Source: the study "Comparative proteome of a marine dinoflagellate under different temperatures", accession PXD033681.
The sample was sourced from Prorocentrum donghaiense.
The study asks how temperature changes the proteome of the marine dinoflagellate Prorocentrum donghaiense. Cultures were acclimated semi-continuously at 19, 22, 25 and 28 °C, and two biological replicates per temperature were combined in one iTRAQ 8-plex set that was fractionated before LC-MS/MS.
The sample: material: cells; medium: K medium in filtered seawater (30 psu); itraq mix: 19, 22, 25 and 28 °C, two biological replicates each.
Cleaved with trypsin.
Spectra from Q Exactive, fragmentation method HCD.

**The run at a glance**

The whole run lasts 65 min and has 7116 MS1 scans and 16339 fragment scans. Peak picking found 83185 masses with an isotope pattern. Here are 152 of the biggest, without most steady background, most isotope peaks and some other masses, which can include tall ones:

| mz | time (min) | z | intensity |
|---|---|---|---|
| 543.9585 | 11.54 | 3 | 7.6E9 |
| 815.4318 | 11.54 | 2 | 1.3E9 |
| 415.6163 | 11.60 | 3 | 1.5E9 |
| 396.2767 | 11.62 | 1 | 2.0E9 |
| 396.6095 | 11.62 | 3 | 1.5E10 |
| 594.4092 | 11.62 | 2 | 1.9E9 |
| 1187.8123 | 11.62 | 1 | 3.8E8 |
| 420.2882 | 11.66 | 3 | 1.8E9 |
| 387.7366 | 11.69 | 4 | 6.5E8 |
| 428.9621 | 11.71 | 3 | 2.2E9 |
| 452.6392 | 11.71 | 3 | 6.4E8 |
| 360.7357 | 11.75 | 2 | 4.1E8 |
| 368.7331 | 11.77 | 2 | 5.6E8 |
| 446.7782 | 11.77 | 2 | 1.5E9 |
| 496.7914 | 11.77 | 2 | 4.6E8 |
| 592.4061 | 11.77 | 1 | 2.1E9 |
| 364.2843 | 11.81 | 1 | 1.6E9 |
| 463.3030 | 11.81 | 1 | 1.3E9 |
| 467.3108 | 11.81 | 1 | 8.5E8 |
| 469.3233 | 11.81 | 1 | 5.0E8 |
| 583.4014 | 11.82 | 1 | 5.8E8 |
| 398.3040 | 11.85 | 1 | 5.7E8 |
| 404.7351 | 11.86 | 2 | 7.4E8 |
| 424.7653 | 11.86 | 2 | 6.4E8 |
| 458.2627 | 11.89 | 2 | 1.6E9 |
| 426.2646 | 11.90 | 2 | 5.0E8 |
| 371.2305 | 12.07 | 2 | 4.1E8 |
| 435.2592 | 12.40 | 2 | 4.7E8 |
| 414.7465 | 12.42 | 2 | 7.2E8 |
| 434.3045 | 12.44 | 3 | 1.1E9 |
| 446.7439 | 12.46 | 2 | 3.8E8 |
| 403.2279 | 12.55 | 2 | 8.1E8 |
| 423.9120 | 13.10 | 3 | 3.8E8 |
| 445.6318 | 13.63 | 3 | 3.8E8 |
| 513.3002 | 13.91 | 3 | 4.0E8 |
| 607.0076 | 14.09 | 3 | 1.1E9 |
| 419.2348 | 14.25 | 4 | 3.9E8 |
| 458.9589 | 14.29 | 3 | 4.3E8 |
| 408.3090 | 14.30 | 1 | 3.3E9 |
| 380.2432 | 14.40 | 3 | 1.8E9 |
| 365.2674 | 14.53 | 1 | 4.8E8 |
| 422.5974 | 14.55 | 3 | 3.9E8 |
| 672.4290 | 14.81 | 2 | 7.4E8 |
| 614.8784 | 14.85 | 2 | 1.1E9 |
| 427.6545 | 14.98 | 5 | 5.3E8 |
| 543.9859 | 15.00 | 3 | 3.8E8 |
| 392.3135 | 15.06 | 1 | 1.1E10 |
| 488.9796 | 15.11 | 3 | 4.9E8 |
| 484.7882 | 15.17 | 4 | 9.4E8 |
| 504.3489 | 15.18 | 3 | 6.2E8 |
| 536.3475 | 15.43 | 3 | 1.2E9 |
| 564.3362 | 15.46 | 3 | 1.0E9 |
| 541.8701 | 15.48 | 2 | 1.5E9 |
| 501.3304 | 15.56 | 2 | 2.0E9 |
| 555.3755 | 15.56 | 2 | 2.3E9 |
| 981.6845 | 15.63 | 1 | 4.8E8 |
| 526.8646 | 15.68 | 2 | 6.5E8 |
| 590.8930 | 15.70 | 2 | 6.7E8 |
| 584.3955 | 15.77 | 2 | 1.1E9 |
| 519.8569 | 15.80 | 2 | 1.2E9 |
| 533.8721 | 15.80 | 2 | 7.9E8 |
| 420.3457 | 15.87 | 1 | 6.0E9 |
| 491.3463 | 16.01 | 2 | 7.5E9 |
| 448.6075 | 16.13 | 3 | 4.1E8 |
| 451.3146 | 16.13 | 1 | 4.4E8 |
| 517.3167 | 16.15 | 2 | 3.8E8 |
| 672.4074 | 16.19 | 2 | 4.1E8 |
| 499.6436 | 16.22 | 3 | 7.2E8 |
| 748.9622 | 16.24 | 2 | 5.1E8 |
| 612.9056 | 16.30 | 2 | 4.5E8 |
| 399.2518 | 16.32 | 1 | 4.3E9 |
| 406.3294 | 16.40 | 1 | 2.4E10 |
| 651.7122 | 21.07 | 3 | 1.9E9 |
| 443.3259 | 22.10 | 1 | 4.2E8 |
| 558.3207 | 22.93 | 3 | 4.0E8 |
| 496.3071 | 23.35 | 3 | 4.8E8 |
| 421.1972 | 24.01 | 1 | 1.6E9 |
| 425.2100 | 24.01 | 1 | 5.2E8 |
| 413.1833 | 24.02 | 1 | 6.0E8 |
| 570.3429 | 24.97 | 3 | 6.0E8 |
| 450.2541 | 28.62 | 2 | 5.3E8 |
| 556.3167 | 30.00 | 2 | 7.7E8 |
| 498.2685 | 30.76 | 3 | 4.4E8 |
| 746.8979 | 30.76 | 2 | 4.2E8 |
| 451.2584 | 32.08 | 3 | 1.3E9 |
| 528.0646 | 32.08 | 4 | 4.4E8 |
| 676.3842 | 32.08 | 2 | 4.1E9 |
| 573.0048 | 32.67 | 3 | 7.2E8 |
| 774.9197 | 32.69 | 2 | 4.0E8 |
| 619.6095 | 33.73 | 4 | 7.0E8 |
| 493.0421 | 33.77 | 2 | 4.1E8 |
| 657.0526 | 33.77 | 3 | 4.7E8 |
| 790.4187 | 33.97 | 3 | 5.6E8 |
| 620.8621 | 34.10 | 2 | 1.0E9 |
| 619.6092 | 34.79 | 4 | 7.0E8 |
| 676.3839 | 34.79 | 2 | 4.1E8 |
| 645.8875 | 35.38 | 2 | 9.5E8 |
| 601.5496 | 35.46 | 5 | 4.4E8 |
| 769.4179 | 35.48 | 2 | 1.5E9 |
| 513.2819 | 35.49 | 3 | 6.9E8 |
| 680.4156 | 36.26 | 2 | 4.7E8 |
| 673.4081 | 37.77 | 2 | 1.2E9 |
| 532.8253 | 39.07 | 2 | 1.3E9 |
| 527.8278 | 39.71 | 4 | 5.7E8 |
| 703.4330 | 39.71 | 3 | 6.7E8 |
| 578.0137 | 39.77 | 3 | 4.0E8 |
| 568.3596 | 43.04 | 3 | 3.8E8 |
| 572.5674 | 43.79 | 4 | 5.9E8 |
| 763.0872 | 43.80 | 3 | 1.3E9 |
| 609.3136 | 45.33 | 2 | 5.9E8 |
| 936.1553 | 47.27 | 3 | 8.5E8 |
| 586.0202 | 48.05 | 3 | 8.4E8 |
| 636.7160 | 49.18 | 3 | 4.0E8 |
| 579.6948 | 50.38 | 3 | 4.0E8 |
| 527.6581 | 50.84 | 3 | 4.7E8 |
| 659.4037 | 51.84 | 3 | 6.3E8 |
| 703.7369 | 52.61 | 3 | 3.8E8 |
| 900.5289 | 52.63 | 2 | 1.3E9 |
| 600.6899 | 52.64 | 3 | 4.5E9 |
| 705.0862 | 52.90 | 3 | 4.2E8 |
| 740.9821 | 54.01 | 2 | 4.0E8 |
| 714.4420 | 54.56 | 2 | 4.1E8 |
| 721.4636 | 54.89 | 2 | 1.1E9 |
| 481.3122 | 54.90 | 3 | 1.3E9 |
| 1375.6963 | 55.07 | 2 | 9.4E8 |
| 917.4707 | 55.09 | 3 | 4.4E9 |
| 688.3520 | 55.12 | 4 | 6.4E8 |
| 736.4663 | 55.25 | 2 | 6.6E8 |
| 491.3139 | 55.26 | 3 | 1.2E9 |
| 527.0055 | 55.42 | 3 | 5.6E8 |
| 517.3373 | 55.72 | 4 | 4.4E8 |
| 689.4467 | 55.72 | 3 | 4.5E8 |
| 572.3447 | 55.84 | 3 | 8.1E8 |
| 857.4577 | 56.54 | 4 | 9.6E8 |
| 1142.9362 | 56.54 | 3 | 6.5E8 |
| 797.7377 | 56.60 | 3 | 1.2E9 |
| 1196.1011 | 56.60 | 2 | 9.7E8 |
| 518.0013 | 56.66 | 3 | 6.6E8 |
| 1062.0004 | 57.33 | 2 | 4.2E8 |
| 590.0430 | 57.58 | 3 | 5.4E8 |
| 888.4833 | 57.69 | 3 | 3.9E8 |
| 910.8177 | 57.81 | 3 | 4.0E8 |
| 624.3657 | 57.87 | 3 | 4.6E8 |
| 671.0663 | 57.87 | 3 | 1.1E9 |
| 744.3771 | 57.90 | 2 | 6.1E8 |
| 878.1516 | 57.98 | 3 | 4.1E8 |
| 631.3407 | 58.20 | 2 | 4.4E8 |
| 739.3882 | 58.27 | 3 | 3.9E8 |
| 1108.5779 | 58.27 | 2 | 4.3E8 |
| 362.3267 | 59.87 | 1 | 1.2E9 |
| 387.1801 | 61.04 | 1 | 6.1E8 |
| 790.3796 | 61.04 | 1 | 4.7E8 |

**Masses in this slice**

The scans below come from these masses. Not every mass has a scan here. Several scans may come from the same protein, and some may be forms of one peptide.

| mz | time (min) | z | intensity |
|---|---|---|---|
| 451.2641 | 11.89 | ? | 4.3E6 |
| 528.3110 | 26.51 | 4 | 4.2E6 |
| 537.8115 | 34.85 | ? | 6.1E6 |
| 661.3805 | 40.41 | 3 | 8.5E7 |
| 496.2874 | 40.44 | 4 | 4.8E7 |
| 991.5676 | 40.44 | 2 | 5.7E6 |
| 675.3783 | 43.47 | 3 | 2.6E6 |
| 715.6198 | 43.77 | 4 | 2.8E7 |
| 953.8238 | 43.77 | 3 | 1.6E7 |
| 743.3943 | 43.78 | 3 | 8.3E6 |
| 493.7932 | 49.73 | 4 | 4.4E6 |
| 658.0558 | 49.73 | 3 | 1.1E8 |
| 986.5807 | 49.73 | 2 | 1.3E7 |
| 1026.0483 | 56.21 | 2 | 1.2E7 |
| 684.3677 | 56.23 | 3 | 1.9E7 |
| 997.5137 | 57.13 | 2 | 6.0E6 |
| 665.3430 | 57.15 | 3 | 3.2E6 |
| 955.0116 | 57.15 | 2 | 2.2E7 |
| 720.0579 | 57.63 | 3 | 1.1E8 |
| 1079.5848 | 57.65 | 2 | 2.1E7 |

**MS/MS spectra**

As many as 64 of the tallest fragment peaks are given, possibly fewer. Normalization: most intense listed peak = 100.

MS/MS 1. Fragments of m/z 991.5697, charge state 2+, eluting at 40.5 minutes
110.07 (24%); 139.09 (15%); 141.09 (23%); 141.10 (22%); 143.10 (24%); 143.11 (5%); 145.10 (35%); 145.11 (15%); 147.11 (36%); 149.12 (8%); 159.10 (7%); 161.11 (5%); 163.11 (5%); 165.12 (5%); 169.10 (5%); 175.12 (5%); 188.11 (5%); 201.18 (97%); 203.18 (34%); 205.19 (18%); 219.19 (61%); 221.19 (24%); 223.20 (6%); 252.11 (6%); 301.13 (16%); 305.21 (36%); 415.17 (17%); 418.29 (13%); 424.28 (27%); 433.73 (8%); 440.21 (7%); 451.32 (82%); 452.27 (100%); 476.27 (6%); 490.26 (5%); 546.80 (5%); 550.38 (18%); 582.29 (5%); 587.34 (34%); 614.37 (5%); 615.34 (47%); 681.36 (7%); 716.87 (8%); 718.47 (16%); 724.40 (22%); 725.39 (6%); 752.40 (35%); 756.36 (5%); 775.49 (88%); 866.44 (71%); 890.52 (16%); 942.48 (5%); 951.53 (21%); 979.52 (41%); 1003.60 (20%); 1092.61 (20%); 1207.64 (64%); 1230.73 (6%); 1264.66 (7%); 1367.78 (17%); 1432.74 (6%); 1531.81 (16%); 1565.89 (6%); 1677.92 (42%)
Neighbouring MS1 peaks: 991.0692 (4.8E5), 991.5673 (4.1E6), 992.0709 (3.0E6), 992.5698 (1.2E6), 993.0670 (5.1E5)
Ion assignments:
451.32	y(1)
550.38	y(2)
718.47	y(4)
775.49	y(5)
890.52	y(6)
1003.60	y(7)
1230.73	y(9)
1367.78	y(10)
452.27	b(1)
615.34	b(2)
752.40	b(3)
866.44	b(4)
979.52	b(5)
1092.61	b(6)
546.80	b(6)^2
1207.64	b(7)
1264.66	b(8)
681.36	b(9)^2
1432.74	b(10)
716.87	b(10)^2
1531.81	b(11)
424.28	a(1)
587.34	a(2)
724.40	a(3)
951.53	a(5)
141.10	int(PA-CO)
169.10	int(PA)
252.11	int(HN)
301.13	int(YH)
415.17	int(YHN)
110.07	imm H
305.21	cleaved tag
Rank 1: [iTRAQ8plex]-FYHNIIDGPAVK[iTRAQ8plex]
Assignment confidence: 0.99
Lower-ranked matches: -
Protein: a variant or close relative of Cytochrome b5 heme-binding domain-containing protein (PCOR1329_LOCUS5604, A0ABN9PSL7, Prorocentrum cordatum)

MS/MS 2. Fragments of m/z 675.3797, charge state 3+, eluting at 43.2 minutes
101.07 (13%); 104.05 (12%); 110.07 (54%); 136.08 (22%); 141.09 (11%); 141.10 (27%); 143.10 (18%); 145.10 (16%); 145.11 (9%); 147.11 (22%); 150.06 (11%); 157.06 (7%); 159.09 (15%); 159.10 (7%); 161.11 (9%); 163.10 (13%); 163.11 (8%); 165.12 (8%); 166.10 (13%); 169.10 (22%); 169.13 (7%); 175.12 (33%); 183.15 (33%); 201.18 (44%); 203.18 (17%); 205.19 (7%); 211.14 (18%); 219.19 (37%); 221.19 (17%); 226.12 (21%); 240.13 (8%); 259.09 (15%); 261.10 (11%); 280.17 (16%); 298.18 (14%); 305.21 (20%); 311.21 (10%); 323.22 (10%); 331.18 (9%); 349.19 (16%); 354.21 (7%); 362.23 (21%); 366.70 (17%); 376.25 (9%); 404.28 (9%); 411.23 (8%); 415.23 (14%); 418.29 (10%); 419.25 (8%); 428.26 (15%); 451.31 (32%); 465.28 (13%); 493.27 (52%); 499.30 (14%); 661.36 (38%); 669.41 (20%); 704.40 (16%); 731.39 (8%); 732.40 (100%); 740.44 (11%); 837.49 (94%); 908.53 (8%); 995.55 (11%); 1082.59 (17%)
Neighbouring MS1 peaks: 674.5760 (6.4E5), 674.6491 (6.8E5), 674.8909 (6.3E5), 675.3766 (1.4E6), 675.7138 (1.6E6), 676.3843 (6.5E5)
Ion assignments:
175.12	y(1)
428.26	y(4)
499.30	y(5)
669.41	y(7)
740.44	y(8)
837.49	y(9)
419.25	y(9)^2
908.53	y(10)
995.55	y(11)
1082.59	y(12)
362.23	b(1)
493.27	b(2)
661.36	b(4)
732.40	b(5)
354.21	y(3)-NH3
411.23	y(4)-NH3
465.28	a(2)
226.12	int(PAG)
240.13	int(PAA)
280.17	int(PLS-H2O)
298.18	int(PLS)
104.05	imm M
305.21	cleaved tag
Rank 1: [iTRAQ8plex]-GMPAAPLSSAPAGLAGPVR
Assignment confidence: 0.99
Lower-ranked matches: -
Protein: Sm protein B (PCOR1329_LOCUS29475, A0ABN9SFZ9, Prorocentrum cordatum)

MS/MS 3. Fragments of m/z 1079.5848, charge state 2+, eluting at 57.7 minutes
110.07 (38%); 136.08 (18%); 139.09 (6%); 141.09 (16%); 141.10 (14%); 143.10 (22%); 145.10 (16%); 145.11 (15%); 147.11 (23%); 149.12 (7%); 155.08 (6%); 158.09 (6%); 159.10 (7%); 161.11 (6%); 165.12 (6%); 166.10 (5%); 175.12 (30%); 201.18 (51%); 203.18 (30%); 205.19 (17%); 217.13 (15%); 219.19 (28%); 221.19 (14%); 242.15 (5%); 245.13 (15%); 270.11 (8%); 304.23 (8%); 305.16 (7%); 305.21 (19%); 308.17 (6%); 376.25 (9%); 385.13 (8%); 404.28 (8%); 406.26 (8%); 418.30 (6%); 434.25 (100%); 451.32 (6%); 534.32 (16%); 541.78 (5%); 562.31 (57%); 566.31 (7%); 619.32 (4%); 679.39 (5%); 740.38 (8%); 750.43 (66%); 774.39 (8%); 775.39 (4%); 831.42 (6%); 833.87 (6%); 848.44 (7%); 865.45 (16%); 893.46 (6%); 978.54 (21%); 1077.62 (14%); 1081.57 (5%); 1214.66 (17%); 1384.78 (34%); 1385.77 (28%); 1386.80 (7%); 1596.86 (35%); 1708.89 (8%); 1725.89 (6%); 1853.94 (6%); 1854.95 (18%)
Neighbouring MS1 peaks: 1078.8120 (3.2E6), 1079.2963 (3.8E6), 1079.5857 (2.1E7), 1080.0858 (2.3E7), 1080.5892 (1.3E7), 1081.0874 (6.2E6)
Ion assignments:
175.12	y(1)
566.31	y(4)
679.39	y(5)
750.43	y(6)
865.45	y(7)
978.54	y(8)
1077.62	y(9)
1214.66	y(10)
1384.78	y(12)
1596.86	y(14)
434.25	b(1)
562.31	b(2)
774.39	b(4)
831.42	b(5)
1081.57	b(7)
740.38	b(11)^2
158.09	y(1)-NH3
305.16	y(2)-NH3
848.44	y(7)-NH3
406.26	a(1)
534.32	a(2)
217.13	int(IM-CO)
245.13	int(IM)
270.11	int(PDG)
308.17	int(GLH)
619.32	int(PDGLHV)
110.07	imm H
305.21	cleaved tag
Rank 1: [iTRAQ8plex]-EQPDGLHVIDAIMIFR
Assignment confidence: 0.99
Lower-ranked matches: -
Protein: Eukaryotic translation initiation factor 4E (PCOR1329_LOCUS41803, A0ABN9TS45, Prorocentrum cordatum)

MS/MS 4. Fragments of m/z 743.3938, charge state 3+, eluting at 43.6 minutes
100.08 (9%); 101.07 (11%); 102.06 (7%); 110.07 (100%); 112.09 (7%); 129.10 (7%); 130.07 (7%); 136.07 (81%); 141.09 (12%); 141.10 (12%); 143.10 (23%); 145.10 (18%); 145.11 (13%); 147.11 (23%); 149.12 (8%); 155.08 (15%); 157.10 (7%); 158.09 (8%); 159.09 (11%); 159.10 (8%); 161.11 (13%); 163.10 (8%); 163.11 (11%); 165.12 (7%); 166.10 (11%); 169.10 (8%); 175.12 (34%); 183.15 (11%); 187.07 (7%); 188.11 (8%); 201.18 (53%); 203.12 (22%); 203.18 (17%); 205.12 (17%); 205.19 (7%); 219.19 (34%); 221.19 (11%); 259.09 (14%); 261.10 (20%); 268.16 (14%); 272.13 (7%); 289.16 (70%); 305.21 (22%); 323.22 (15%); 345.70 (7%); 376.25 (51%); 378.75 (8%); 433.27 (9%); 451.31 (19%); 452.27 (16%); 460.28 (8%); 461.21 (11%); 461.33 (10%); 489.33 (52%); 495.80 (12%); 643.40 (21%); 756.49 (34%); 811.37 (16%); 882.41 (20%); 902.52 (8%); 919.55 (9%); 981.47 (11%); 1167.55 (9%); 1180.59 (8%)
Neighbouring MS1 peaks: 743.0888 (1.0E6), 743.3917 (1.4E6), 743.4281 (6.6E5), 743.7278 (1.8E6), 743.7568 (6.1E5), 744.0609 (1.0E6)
Ion assignments:
175.12	y(1)
289.16	y(2)
461.21	y(4)
811.37	y(8)
882.41	y(9)
981.47	y(10)
1167.55	y(12)
376.25	b(1)
489.33	b(2)
643.40	b(4)
756.49	b(5)
919.55	b(6)
158.09	y(1)-NH3
272.13	y(2)-NH3
461.33	a(2)
129.10	int(GV-CO)
155.08	int(PG)
157.10	int(GV)
187.07	int(GE)
268.16	int(IPG)
102.06	imm E
110.07	imm H
112.09	imm R-NH3
136.07	imm Y
305.21	cleaved tag
Rank 1: [iTRAQ8plex]-AIPGLYAAGEVAGGVHGN[Deamidated]NR
Assignment confidence: 0.98
Lower-ranked matches: -
Protein: Cytochrome b5 heme-binding domain-containing protein (PCOR1329_LOCUS5604, A0ABN9PSL7, Prorocentrum cordatum)

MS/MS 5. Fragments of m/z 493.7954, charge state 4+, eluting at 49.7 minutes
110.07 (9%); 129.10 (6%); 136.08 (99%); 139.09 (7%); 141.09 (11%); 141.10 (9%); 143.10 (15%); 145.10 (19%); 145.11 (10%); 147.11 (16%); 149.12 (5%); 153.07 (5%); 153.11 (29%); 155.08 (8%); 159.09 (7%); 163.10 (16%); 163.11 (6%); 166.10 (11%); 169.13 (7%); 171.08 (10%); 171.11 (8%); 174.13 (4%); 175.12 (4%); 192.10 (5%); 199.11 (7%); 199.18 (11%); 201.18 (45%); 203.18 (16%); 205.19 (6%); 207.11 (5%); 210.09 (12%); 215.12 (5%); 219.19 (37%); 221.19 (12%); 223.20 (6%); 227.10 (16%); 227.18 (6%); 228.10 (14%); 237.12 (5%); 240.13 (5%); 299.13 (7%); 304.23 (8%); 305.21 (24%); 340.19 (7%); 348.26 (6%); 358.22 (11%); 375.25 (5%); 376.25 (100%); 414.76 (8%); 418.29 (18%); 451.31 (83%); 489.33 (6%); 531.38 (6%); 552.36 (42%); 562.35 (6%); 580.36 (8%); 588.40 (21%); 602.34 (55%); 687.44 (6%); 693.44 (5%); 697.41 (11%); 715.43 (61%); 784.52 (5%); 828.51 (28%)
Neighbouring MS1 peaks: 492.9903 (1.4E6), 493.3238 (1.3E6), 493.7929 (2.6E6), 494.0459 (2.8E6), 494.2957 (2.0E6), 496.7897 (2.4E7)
Ion assignments:
451.31	y(1)
552.36	y(2)
358.22	y(3)^2
376.25	b(1)
602.34	b(3)
715.43	b(4)
828.51	b(5)
697.41	b(4)-H2O
348.26	a(1)
171.11	int(LG)
199.11	int(PE-CO)
199.18	int(LL-CO)
227.10	int(PE)
227.18	int(LL)
340.19	int(PEL)
136.08	imm Y
305.21	cleaved tag
Rank 1: [iTRAQ8plex]-APELLLGSTAYTK[iTRAQ8plex]
Assignment confidence: 0.99
Lower-ranked matches: -
Protein: Protein kinase domain-containing protein (PCOR1329_LOCUS54166, A0ABN9V5Q1, Prorocentrum cordatum)

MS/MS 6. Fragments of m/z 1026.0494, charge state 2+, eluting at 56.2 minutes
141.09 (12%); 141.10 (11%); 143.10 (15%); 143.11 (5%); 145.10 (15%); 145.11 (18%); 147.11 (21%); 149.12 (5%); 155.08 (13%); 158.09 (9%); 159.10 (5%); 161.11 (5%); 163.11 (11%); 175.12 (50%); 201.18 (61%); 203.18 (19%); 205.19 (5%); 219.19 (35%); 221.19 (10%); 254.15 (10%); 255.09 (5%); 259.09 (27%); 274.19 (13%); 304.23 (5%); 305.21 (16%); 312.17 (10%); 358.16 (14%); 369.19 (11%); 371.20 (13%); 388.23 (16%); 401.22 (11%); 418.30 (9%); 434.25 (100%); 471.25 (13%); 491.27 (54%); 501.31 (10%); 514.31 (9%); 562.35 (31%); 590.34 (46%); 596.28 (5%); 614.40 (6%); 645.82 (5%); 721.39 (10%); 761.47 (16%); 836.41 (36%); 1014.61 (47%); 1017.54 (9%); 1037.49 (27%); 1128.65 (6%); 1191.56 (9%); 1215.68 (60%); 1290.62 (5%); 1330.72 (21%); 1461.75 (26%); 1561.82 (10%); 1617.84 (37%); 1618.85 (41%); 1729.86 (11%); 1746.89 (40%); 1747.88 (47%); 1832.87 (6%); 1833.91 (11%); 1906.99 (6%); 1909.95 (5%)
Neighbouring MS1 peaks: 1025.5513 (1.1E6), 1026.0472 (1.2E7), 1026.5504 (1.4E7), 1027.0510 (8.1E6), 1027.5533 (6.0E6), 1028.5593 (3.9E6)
Ion assignments:
175.12	y(1)
274.19	y(2)
388.23	y(3)
501.31	y(4)
614.40	y(5)
761.47	y(6)
1014.61	y(9)
1128.65	y(10)
1215.68	y(11)
1330.72	y(12)
1461.75	y(13)
1617.84	y(15)
434.25	b(1)
491.27	b(2)
590.34	b(3)
721.39	b(4)
836.41	b(5)
1037.49	b(7)
1191.56	b(9)
1290.62	b(10)
158.09	y(1)-NH3
371.20	y(3)-NH3
562.35	a(3)
1017.54	prec-NH3^2
155.08	int(PG)
254.15	int(PGV)
401.22	int(PGVF)
514.31	int(PGVFL)
305.21	cleaved tag
1618.85	y(15) isotope
Rank 1: [iTRAQ8plex]-EGVMDSNPGVFLINVR
Assignment confidence: 0.99
Lower-ranked matches: -
Protein: Cytochrome b5 heme-binding domain-containing protein (PCOR1329_LOCUS5604, A0ABN9PSL7, Prorocentrum cordatum)

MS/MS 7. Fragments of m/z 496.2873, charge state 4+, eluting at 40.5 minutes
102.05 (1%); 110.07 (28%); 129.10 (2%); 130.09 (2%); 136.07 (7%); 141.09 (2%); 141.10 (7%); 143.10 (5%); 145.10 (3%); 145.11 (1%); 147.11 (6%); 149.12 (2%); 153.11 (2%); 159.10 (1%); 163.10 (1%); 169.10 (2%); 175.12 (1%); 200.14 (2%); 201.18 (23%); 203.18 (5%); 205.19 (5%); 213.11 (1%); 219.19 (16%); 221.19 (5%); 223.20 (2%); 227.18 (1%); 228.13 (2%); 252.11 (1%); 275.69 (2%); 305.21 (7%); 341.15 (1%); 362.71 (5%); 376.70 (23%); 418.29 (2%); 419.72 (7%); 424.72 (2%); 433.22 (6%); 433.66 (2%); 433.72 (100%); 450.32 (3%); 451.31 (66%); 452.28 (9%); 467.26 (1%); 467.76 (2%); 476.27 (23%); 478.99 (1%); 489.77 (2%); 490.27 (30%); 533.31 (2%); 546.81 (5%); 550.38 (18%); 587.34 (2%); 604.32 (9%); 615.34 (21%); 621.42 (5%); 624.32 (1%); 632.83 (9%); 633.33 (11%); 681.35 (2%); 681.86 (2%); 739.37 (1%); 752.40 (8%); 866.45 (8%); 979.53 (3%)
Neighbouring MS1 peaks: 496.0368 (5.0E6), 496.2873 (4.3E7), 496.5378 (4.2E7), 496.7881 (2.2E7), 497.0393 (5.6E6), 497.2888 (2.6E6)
Same neutral mass as scan 1, in a different charge state and at about the same time. Recurring here: that scan's b(2), b(3), b(4), b(5), b(6)^2, b(9)^2, y(1) and y(2).
Ion assignments:
451.31	y(1)
550.38	y(2)
275.69	y(2)^2
621.42	y(3)
452.28	b(1)
615.34	b(2)
752.40	b(3)
376.70	b(3)^2
866.45	b(4)
433.72	b(4)^2
979.53	b(5)
490.27	b(5)^2
546.81	b(6)^2
604.32	b(7)^2
632.83	b(8)^2
681.35	b(9)^2
424.72	b(4)-H2O^2
624.32	b(8)-NH3^2
587.34	a(2)
141.10	int(PA-CO)
169.10	int(PA)
200.14	int(NI-CO)
227.18	int(II)
228.13	int(NI)
252.11	int(HN)
341.15	int(DGPA)
110.07	imm H
136.07	imm Y
305.21	cleaved tag
633.33	b(8)^2 isotope
681.86	b(9)^2 isotope
Rank 1: [iTRAQ8plex]-FYHNIIDGPAVK[iTRAQ8plex]
Assignment confidence: 0.99
Lower-ranked matches: -
Protein: a variant or close relative of Cytochrome b5 heme-binding domain-containing protein (PCOR1329_LOCUS5604, A0ABN9PSL7, Prorocentrum cordatum)

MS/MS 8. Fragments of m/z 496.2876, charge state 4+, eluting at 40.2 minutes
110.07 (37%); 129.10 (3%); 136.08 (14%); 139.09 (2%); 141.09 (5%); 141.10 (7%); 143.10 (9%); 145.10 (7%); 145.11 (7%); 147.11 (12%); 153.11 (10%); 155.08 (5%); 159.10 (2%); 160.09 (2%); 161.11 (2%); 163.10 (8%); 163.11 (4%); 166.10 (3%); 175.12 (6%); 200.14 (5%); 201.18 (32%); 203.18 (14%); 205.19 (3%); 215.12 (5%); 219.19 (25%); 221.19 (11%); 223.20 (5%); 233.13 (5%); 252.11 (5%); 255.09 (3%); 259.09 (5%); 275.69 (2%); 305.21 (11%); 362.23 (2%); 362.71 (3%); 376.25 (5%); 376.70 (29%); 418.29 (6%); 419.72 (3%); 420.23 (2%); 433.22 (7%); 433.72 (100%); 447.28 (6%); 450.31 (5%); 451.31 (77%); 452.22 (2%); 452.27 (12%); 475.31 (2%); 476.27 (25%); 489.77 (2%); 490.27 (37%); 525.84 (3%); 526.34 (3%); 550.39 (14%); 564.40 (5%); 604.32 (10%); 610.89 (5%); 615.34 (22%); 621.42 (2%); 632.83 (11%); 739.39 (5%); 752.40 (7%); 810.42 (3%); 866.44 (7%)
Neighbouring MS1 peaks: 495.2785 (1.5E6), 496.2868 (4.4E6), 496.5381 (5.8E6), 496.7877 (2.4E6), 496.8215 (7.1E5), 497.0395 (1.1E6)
The same precursor as scan 7 and at about the same time. Shared peaks include scan 7's b(4)^2, b(5)^2, b(7)^2, b(8)^2, y(1), y(2), y(2)^2 and y(3).
Ion assignments:
451.31	y(1)
550.39	y(2)
275.69	y(2)^2
621.42	y(3)
452.27	b(1)
615.34	b(2)
752.40	b(3)
376.70	b(3)^2
866.44	b(4)
433.72	b(4)^2
490.27	b(5)^2
604.32	b(7)^2
632.83	b(8)^2
155.08	int(GP)
252.11	int(HN)
110.07	imm H
136.08	imm Y
Rank 1: [iTRAQ8plex]-FYHNIIDGPAVK[iTRAQ8plex]
Assignment confidence: 0.99
Lower-ranked matches: -
Protein: a variant or close relative of Cytochrome b5 heme-binding domain-containing protein (PCOR1329_LOCUS5604, A0ABN9PSL7, Prorocentrum cordatum)

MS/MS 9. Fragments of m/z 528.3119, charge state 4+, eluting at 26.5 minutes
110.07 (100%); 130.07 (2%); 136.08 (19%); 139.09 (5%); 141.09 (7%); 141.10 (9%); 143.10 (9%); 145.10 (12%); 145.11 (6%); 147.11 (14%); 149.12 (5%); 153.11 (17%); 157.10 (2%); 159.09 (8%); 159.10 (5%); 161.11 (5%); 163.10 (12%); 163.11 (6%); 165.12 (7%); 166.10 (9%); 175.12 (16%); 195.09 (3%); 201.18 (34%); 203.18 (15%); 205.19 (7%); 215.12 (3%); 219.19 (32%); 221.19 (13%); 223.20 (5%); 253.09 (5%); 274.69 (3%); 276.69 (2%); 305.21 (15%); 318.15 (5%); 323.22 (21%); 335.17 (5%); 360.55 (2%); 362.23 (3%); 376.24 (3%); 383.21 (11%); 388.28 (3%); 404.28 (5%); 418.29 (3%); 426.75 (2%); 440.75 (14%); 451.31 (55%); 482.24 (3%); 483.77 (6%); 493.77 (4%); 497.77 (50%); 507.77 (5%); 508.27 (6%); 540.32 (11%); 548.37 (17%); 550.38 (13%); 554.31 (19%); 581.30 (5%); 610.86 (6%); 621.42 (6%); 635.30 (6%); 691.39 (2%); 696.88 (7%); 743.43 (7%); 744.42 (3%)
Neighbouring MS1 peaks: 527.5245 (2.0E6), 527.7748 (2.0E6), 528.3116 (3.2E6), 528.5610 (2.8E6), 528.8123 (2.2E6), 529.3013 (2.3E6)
Compared with scan 1, this peptide measures about 128.09 Da heavier. Shared peaks include that scan's y(1) and y(2). Shifted by that mass, divided by the ion's charge: that scan's b(2) to 743.43 (b(3) here), b(6)^2 to 610.86 (b(7)^2 here).
Ion assignments:
451.31	y(1)
550.38	y(2)
621.42	y(3)
743.43	b(3)
440.75	b(4)^2
497.77	b(5)^2
554.31	b(6)^2
610.86	b(7)^2
696.88	b(9)^2
110.07	imm H
136.08	imm Y
305.21	cleaved tag
Rank 1: [iTRAQ8plex]-KFYHNIIDGPAVK[iTRAQ8plex]
Assignment confidence: 0.55
Lower-ranked matches: K[iTRAQ8plex]FYHNIIDGPAVK[iTRAQ8plex] (0.40)
Positional isomers that this scan does not fully resolve.
Protein: a variant or close relative of Cytochrome b5 heme-binding domain-containing protein (PCOR1329_LOCUS5604, A0ABN9PSL7, Prorocentrum cordatum)

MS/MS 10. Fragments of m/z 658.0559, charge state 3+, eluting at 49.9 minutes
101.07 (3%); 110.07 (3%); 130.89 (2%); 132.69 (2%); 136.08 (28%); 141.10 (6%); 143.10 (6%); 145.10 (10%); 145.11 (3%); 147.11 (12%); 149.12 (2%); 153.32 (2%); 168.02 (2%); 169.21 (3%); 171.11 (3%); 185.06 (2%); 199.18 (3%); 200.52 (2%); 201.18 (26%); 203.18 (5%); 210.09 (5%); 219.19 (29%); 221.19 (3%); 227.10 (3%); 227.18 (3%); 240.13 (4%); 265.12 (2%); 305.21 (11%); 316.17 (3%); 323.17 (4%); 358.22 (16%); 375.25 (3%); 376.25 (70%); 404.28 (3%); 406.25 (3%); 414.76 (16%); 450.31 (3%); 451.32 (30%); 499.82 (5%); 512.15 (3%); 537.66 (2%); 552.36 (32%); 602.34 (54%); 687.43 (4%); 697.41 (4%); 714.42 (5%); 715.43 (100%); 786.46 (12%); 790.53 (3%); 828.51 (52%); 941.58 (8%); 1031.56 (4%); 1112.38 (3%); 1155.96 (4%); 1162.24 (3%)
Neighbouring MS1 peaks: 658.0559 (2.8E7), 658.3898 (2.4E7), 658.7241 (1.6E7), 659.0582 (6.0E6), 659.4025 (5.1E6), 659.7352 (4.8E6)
The same neutral mass as scan 5, at another charge and at about the same time. Recurring here: scan 5's b(1), b(3), b(4), b(5), y(1), y(2) and y(3)^2.
Ion assignments:
451.32	y(1)
552.36	y(2)
358.22	y(3)^2
786.46	y(4)
1031.56	y(7)
376.25	b(1)
602.34	b(3)
715.43	b(4)
828.51	b(5)
687.43	a(4)
171.11	int(LG)
199.18	int(LL-CO)
227.10	int(PE)
227.18	int(LL)
265.12	int(YT)
136.08	imm Y
305.21	cleaved tag
Rank 1: [iTRAQ8plex]-APELLLGSTAYTK[iTRAQ8plex]
Assignment confidence: 0.99
Lower-ranked matches: -
Protein: Protein kinase domain-containing protein (PCOR1329_LOCUS54166, A0ABN9V5Q1, Prorocentrum cordatum)

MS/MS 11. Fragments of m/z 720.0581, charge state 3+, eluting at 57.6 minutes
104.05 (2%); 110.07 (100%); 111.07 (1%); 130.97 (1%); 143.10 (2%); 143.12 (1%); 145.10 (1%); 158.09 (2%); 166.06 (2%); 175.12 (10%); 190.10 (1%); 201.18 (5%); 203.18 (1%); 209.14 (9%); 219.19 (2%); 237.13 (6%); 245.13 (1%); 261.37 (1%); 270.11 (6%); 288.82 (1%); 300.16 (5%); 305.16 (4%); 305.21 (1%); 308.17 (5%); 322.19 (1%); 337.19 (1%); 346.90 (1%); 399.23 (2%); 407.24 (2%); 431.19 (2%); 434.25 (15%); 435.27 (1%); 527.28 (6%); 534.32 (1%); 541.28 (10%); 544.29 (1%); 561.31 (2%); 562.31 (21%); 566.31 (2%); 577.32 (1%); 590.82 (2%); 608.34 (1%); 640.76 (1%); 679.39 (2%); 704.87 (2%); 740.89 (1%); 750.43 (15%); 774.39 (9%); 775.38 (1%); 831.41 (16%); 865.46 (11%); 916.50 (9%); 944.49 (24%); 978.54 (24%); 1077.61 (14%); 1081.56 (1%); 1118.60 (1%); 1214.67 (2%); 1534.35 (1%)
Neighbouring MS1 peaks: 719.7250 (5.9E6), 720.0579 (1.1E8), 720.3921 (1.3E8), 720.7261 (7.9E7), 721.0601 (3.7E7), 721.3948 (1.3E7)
Same neutral mass as scan 3, at another charge and at about the same time. Shared peaks include that scan's y(1), y(4), y(5), y(6), y(7), y(8), y(9) and y(10).
Ion assignments:
175.12	y(1)
322.19	y(2)
435.27	y(3)
566.31	y(4)
679.39	y(5)
750.43	y(6)
865.46	y(7)
978.54	y(8)
1077.61	y(9)
1214.67	y(10)
434.25	b(1)
562.31	b(2)
774.39	b(4)
831.41	b(5)
944.49	b(6)
1081.56	b(7)
541.28	b(7)^2
590.82	b(8)^2
704.87	b(10)^2
158.09	y(1)-NH3
305.16	y(2)-NH3
534.32	a(2)
916.50	a(6)
209.14	int(HV-CO)
237.13	int(HV)
245.13	int(IM)
270.11	int(PDG)
300.16	int(IDA)
308.17	int(GLH)
399.23	int(VIDA)
407.24	int(GLHV)
431.19	int(DAIM)
104.05	imm M
110.07	imm H
305.21	cleaved tag
Rank 1: [iTRAQ8plex]-EQPDGLHVIDAIMIFR
Assignment confidence: 0.99
Lower-ranked matches: -
Protein: Eukaryotic translation initiation factor 4E (PCOR1329_LOCUS41803, A0ABN9TS45, Prorocentrum cordatum)

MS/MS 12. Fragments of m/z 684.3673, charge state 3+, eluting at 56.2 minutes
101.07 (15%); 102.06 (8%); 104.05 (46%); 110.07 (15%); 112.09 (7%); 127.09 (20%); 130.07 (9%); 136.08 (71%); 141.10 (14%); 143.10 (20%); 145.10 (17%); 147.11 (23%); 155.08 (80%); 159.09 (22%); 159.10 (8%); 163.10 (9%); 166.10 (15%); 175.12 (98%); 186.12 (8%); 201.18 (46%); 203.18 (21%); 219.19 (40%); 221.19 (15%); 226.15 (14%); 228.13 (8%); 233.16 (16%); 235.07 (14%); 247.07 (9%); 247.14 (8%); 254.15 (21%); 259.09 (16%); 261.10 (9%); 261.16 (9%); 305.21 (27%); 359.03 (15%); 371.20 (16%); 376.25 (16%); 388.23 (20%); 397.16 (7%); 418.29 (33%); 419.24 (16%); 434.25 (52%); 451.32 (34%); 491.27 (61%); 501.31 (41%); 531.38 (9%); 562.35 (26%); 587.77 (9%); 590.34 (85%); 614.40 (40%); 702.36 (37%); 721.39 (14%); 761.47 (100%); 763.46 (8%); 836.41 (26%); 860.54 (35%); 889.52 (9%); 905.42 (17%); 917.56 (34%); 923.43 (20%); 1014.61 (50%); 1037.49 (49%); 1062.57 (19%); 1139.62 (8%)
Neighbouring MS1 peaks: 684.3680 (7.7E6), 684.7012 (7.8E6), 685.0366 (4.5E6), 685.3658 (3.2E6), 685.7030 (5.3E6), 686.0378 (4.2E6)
The same neutral mass as scan 6, in a different charge state and at about the same time. Recurring here: scan 6's b(5), b(7), y(1), y(3), y(4), y(5), y(6) and y(9).
Ion assignments:
175.12	y(1)
388.23	y(3)
501.31	y(4)
614.40	y(5)
761.47	y(6)
860.54	y(7)
917.56	y(8)
1014.61	y(9)
434.25	b(1)
491.27	b(2)
590.34	b(3)
721.39	b(4)
836.41	b(5)
923.43	b(6)
1037.49	b(7)
371.20	y(3)-NH3
905.42	b(6)-H2O
562.35	a(3)
127.09	int(PG-CO)
155.08	int(PG)
228.13	int(IN)
233.16	int(FL-CO)
247.07	int(MD)
247.14	int(VF)
254.15	int(PGV)
261.16	int(FL)
102.06	imm E
104.05	imm M
112.09	imm R-NH3
305.21	cleaved tag
Rank 1: [iTRAQ8plex]-EGVMDSNPGVFLINVR
Assignment confidence: 0.99
Lower-ranked matches: -
Protein: Cytochrome b5 heme-binding domain-containing protein (PCOR1329_LOCUS5604, A0ABN9PSL7, Prorocentrum cordatum)

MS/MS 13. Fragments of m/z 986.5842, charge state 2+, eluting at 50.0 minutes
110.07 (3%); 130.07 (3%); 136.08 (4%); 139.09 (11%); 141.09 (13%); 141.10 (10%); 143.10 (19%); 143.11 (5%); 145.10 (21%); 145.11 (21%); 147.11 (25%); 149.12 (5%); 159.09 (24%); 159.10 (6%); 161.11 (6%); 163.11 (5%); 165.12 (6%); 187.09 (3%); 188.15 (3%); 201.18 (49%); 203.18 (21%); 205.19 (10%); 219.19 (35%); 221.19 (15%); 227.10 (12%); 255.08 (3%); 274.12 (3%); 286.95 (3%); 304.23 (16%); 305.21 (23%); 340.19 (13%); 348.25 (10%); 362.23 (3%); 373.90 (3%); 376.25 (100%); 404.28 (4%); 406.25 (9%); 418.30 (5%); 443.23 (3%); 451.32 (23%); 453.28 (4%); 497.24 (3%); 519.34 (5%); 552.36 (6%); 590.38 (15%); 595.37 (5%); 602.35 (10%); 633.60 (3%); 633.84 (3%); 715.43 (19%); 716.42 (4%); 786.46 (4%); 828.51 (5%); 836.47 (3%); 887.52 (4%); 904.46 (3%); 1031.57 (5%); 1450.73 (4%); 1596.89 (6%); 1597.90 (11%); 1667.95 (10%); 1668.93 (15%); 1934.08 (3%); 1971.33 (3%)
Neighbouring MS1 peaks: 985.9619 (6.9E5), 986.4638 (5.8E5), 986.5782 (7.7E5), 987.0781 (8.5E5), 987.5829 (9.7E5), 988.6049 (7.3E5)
Same neutral mass as scan 5, in a different charge state and at about the same time. The peaks in common include scan 5's b(1), b(3), b(4), b(5), y(1) and y(2).
Ion assignments:
451.32	y(1)
552.36	y(2)
786.46	y(4)
887.52	y(5)
1031.57	y(7)
1596.89	y(12)
376.25	b(1)
602.35	b(3)
715.43	b(4)
828.51	b(5)
348.25	a(1)
340.19	int(PEL)
136.08	imm Y
1597.90	y(12) isotope
Rank 1: [iTRAQ8plex]-APELLLGSTAYTK[iTRAQ8plex]
Assignment confidence: 0.99
Lower-ranked matches: -
Protein: Protein kinase domain-containing protein (PCOR1329_LOCUS54166, A0ABN9V5Q1, Prorocentrum cordatum)

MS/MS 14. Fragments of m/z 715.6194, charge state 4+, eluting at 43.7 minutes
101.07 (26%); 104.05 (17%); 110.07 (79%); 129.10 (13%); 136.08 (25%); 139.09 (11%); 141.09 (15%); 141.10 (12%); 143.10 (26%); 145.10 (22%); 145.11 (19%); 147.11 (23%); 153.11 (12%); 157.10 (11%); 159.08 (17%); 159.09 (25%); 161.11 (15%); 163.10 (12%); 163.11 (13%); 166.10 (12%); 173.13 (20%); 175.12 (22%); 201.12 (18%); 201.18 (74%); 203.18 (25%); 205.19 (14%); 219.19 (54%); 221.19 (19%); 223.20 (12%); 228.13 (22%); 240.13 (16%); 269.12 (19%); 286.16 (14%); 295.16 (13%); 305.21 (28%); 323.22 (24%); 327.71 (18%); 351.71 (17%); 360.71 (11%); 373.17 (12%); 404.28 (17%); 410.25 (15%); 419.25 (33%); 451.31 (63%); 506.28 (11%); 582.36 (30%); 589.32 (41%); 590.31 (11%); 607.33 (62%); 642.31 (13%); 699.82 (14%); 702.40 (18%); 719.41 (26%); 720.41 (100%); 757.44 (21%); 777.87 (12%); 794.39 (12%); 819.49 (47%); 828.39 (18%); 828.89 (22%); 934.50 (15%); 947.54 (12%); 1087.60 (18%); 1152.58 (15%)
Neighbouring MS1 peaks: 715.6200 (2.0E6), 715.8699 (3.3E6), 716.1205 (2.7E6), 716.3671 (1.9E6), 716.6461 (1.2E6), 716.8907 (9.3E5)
Ion assignments:
451.31	y(1)
582.36	y(2)
719.41	y(3)
934.50	y(5)
1152.58	y(7)
642.31	y(8)^2
699.82	y(9)^2
777.87	y(11)^2
828.39	y(12)^2
419.25	b(1)
506.28	b(2)
607.33	b(3)
720.41	b(4)
819.49	b(5)
947.54	b(6)
589.32	b(3)-H2O
702.40	b(4)-H2O
1087.60	b(8)-H2O
129.10	int(GV-CO)
157.10	int(GV)
159.08	int(GT)
173.13	int(TV-CO)
201.12	int(TV)
228.13	int(VQ)
373.17	int(TGVD)
101.07	imm Q
104.05	imm M
110.07	imm H
305.21	cleaved tag
828.89	y(12)^2 isotope
Rank 1: [iTRAQ8plex]-NSTIVQGTVTGVDMSMNTHMK[iTRAQ8plex]
Assignment confidence: 0.99
Lower-ranked matches: -
Protein: Sm domain-containing protein (PCOR1329_LOCUS48807, A0ABN9UIC6, Prorocentrum cordatum)

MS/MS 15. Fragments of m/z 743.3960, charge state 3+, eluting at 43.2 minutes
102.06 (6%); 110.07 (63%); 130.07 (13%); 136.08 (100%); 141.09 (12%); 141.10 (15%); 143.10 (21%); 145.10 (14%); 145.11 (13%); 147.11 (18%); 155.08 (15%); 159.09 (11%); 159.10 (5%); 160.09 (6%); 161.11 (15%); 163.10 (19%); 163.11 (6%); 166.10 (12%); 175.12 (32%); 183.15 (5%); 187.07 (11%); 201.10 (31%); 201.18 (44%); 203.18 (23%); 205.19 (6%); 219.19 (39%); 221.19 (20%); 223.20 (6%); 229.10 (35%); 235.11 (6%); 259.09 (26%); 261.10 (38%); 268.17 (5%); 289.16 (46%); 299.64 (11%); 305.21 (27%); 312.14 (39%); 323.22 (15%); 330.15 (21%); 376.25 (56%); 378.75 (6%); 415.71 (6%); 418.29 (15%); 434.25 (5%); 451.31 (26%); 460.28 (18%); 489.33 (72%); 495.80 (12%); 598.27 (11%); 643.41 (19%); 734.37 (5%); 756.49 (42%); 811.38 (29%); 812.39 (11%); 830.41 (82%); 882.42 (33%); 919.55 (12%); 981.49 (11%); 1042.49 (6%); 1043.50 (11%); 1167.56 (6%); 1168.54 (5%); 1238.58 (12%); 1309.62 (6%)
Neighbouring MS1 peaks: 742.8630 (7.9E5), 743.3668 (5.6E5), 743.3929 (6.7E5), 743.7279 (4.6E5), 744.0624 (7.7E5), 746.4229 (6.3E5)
The same precursor as scan 4 and at about the same time. The peaks in common include scan 4's b(5), b(6), y(1), y(2), y(8), y(9), y(10) and y(12).
Ion assignments:
175.12	y(1)
289.16	y(2)
598.27	y(5)
299.64	y(5)^2
811.38	y(8)
882.42	y(9)
981.49	y(10)
1167.56	y(12)
1238.58	y(13)
1309.62	y(14)
376.25	b(1)
489.33	b(2)
643.41	b(4)
756.49	b(5)
919.55	b(6)
155.08	int(PG)
187.07	int(GE)
235.11	int(YA)
268.17	int(IPG)
102.06	imm E
110.07	imm H
136.08	imm Y
Rank 1: [iTRAQ8plex]-AIPGLYAAGEVAGGVHGN[Deamidated]NR
Assignment confidence: 0.95
Lower-ranked matches: -
Protein: Cytochrome b5 heme-binding domain-containing protein (PCOR1329_LOCUS5604, A0ABN9PSL7, Prorocentrum cordatum)

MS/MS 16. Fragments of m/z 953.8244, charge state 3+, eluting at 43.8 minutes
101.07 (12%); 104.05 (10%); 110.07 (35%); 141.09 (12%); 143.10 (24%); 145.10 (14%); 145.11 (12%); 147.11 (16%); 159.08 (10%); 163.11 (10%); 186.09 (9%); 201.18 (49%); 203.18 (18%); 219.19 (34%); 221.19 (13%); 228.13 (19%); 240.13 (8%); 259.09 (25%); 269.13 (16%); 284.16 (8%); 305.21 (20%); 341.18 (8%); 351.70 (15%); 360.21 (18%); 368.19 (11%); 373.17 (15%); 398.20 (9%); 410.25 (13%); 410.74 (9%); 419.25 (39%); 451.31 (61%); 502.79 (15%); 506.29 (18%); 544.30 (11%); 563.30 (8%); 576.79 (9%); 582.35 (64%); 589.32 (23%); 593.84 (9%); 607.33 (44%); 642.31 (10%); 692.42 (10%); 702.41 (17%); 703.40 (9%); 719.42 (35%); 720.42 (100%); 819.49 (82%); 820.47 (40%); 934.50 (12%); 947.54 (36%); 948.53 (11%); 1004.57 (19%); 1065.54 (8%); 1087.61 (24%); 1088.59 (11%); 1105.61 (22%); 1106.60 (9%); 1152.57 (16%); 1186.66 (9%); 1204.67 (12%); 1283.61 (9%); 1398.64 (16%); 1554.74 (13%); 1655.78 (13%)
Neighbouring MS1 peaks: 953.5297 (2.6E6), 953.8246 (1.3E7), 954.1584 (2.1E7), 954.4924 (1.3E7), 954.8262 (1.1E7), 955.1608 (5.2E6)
Same neutral mass as scan 14, in a different charge state and at about the same time. Recurring here: that scan's b(5), b(6), y(1), y(2), y(3), y(5), y(7) and y(8)^2.
Ion assignments:
451.31	y(1)
582.35	y(2)
719.42	y(3)
360.21	y(3)^2
934.50	y(5)
1065.54	y(6)
1152.57	y(7)
576.79	y(7)^2
1283.61	y(8)
642.31	y(8)^2
1398.64	y(9)
1554.74	y(11)
1655.78	y(12)
419.25	b(1)
506.29	b(2)
607.33	b(3)
720.42	b(4)
819.49	b(5)
947.54	b(6)
1004.57	b(7)
1105.61	b(8)
1204.67	b(9)
589.32	b(3)-H2O
702.41	b(4)-H2O
1087.61	b(8)-H2O
1088.59	b(8)-NH3
1186.66	b(9)-H2O
692.42	a(4)
159.08	int(GT)
186.09	int(QG)
228.13	int(VQ)
373.17	int(TGVD)
101.07	imm Q
104.05	imm M
110.07	imm H
305.21	cleaved tag
Rank 1: [iTRAQ8plex]-NSTIVQGTVTGVDMSMNTHMK[iTRAQ8plex]
Assignment confidence: 0.99
Lower-ranked matches: -
Protein: Sm domain-containing protein (PCOR1329_LOCUS48807, A0ABN9UIC6, Prorocentrum cordatum)

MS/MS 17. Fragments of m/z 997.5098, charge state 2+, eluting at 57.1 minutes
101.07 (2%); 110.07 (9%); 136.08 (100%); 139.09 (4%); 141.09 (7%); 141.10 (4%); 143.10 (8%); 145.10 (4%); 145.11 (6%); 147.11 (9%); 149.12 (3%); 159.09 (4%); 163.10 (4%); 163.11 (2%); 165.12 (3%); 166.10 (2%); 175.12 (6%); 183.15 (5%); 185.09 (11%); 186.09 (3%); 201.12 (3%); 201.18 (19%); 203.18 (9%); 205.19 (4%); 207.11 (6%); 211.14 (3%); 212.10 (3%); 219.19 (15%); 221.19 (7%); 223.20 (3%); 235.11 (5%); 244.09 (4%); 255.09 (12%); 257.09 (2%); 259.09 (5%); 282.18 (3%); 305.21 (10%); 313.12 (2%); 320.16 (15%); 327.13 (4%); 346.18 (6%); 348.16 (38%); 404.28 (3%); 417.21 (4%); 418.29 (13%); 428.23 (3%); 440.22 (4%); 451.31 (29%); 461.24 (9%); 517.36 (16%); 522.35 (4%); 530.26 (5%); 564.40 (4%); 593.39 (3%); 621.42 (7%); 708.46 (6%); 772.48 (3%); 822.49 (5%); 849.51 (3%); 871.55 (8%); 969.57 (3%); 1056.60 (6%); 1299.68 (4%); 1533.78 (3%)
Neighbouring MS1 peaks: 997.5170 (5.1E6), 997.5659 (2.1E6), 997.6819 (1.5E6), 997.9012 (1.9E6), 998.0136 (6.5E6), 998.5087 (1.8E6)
Ion assignments:
451.31	y(1)
564.40	y(2)
621.42	y(3)
708.46	y(4)
822.49	y(5)
969.57	y(6)
1056.60	y(7)
1299.68	y(9)
1533.78	y(11)
185.09	b(2)
348.16	b(3)
461.24	b(4)
530.26	b(5)-H2O
320.16	a(3)
201.12	int(LS)
207.11	int(AY-CO)
235.11	int(AY)
244.09	int(NE)
136.08	imm Y
305.21	cleaved tag
Rank 1: [Acetyl]-AAYLSFNESFNSGLK[iTRAQ8plex]
Assignment confidence: 0.99
Lower-ranked matches: -
Protein: Eukaryotic translation initiation factor 4E (PCOR1329_LOCUS41803, A0ABN9TS45, Prorocentrum cordatum)

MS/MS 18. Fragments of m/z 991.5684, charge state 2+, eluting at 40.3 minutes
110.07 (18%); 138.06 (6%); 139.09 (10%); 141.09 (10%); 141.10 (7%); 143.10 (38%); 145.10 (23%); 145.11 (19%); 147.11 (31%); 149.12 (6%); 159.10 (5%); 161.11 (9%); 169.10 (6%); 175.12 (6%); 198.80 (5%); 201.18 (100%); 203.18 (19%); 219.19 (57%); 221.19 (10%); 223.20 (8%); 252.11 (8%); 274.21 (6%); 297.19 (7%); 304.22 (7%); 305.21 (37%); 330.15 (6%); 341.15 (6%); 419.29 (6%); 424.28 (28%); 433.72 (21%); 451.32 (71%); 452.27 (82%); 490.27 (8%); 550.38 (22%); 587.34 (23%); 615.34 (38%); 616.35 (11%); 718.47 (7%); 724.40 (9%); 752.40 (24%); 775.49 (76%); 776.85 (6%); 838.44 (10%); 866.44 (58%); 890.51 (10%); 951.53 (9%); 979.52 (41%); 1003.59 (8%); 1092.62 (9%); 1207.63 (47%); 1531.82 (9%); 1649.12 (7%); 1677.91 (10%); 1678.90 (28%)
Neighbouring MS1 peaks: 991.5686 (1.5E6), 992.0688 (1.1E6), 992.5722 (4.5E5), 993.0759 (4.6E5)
The same neutral mass as scan 8, in a different charge state and at about the same time. The peaks in common include that scan's b(1), b(2), b(3), b(4), y(1) and y(2).
Ion assignments:
451.32	y(1)
550.38	y(2)
718.47	y(4)
775.49	y(5)
890.51	y(6)
1003.59	y(7)
452.27	b(1)
615.34	b(2)
752.40	b(3)
866.44	b(4)
979.52	b(5)
1092.62	b(6)
1207.63	b(7)
1531.82	b(11)
424.28	a(1)
587.34	a(2)
724.40	a(3)
838.44	a(4)
951.53	a(5)
141.10	int(PA-CO)
169.10	int(PA)
252.11	int(HN)
341.15	int(DGPA)
110.07	imm H
305.21	cleaved tag
Rank 1: [iTRAQ8plex]-FYHNIIDGPAVK[iTRAQ8plex]
Assignment confidence: 0.99
Lower-ranked matches: -
Protein: a variant or close relative of Cytochrome b5 heme-binding domain-containing protein (PCOR1329_LOCUS5604, A0ABN9PSL7, Prorocentrum cordatum)

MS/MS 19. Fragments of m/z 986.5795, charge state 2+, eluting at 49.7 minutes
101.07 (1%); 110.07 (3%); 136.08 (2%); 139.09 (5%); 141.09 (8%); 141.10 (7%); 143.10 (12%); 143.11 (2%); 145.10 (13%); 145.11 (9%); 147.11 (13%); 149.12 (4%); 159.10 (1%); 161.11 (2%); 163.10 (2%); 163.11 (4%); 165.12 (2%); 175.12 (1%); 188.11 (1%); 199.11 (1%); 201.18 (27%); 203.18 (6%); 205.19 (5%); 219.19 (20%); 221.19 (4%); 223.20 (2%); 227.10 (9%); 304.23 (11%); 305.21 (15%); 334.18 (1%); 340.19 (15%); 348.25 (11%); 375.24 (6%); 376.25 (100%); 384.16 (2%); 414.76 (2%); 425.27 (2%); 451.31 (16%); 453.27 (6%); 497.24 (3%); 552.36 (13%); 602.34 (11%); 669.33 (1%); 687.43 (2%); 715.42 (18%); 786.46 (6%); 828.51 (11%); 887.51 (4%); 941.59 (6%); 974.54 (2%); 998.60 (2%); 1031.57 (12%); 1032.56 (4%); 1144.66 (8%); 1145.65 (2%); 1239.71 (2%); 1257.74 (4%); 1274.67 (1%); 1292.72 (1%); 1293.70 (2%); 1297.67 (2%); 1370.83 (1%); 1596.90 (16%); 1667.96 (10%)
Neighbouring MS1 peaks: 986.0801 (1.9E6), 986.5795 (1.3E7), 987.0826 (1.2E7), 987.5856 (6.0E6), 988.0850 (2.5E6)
Same neutral mass as scan 10, in a different charge state and at about the same time. The peaks in common include that scan's b(1), b(3), b(4), b(5), y(1), y(2), y(4) and y(7).
Ion assignments:
451.31	y(1)
552.36	y(2)
786.46	y(4)
887.51	y(5)
974.54	y(6)
1031.57	y(7)
1144.66	y(8)
1370.83	y(10)
1596.90	y(12)
376.25	b(1)
602.34	b(3)
715.42	b(4)
828.51	b(5)
941.59	b(6)
998.60	b(7)
1257.74	b(10)
1239.71	b(10)-H2O
348.25	a(1)
687.43	a(4)
199.11	int(PE-CO)
227.10	int(PE)
340.19	int(PEL)
453.27	int(PELL)
136.08	imm Y
305.21	cleaved tag
Rank 1: [iTRAQ8plex]-APELLLGSTAYTK[iTRAQ8plex]
Assignment confidence: 0.99
Lower-ranked matches: -
Protein: Protein kinase domain-containing protein (PCOR1329_LOCUS54166, A0ABN9V5Q1, Prorocentrum cordatum)

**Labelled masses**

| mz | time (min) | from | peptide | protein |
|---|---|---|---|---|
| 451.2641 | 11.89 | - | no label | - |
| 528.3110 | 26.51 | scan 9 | [iTRAQ8plex]-KFYHNIIDGPAVK[iTRAQ8plex] (site uncertain) | a variant or close relative of Cytochrome b5 heme-binding domain-containing protein (A0ABN9PSL7) |
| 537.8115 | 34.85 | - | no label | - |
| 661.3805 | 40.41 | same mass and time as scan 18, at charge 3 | [iTRAQ8plex]-FYHNIIDGPAVK[iTRAQ8plex] | a variant or close relative of Cytochrome b5 heme-binding domain-containing protein (A0ABN9PSL7) |
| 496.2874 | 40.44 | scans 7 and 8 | [iTRAQ8plex]-FYHNIIDGPAVK[iTRAQ8plex] | a variant or close relative of Cytochrome b5 heme-binding domain-containing protein (A0ABN9PSL7) |
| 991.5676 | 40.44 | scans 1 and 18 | [iTRAQ8plex]-FYHNIIDGPAVK[iTRAQ8plex] | a variant or close relative of Cytochrome b5 heme-binding domain-containing protein (A0ABN9PSL7) |
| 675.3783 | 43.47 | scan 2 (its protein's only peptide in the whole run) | [iTRAQ8plex]-GMPAAPLSSAPAGLAGPVR | Sm protein B (A0ABN9SFZ9) (rests on one peptide) |
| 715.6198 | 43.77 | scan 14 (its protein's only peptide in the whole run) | [iTRAQ8plex]-NSTIVQGTVTGVDMSMNTHMK[iTRAQ8plex] | Sm domain-containing protein (A0ABN9UIC6) (rests on one peptide) |
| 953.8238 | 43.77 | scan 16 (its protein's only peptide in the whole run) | [iTRAQ8plex]-NSTIVQGTVTGVDMSMNTHMK[iTRAQ8plex] | Sm domain-containing protein (A0ABN9UIC6) (rests on one peptide) |
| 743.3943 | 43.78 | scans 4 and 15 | [iTRAQ8plex]-AIPGLYAAGEVAGGVHGN[Deamidated]NR | Cytochrome b5 heme-binding domain-containing protein (A0ABN9PSL7) |
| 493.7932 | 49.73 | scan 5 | [iTRAQ8plex]-APELLLGSTAYTK[iTRAQ8plex] | Protein kinase domain-containing protein (A0ABN9V5Q1) |
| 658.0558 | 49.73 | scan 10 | [iTRAQ8plex]-APELLLGSTAYTK[iTRAQ8plex] | Protein kinase domain-containing protein (A0ABN9V5Q1) |
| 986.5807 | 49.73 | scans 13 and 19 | [iTRAQ8plex]-APELLLGSTAYTK[iTRAQ8plex] | Protein kinase domain-containing protein (A0ABN9V5Q1) |
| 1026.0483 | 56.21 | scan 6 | [iTRAQ8plex]-EGVMDSNPGVFLINVR | Cytochrome b5 heme-binding domain-containing protein (A0ABN9PSL7) |
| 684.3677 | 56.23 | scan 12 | [iTRAQ8plex]-EGVMDSNPGVFLINVR | Cytochrome b5 heme-binding domain-containing protein (A0ABN9PSL7) |
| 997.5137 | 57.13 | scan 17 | [Acetyl]-AAYLSFNESFNSGLK[iTRAQ8plex] | Eukaryotic translation initiation factor 4E (A0ABN9TS45) |
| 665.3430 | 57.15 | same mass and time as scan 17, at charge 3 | [Acetyl]-AAYLSFNESFNSGLK[iTRAQ8plex] | Eukaryotic translation initiation factor 4E (A0ABN9TS45) |
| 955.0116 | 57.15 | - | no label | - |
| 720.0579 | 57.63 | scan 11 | [iTRAQ8plex]-EQPDGLHVIDAIMIFR | Eukaryotic translation initiation factor 4E (A0ABN9TS45) |
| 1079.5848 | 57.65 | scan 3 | [iTRAQ8plex]-EQPDGLHVIDAIMIFR | Eukaryotic translation initiation factor 4E (A0ABN9TS45) |

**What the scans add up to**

- Scans 1, 4, 6, 7, 8, 9, 12, 15 and 18: 4 peptides of Cytochrome b5 heme-binding domain-containing protein (PCOR1329_LOCUS5604, A0ABN9PSL7, Prorocentrum cordatum) or of its close relatives.
- Scans 3, 11 and 17: 2 peptides of Eukaryotic translation initiation factor 4E (PCOR1329_LOCUS41803, A0ABN9TS45, Prorocentrum cordatum). These scans cover residues 2-16 and 93-108 of its 226 residues.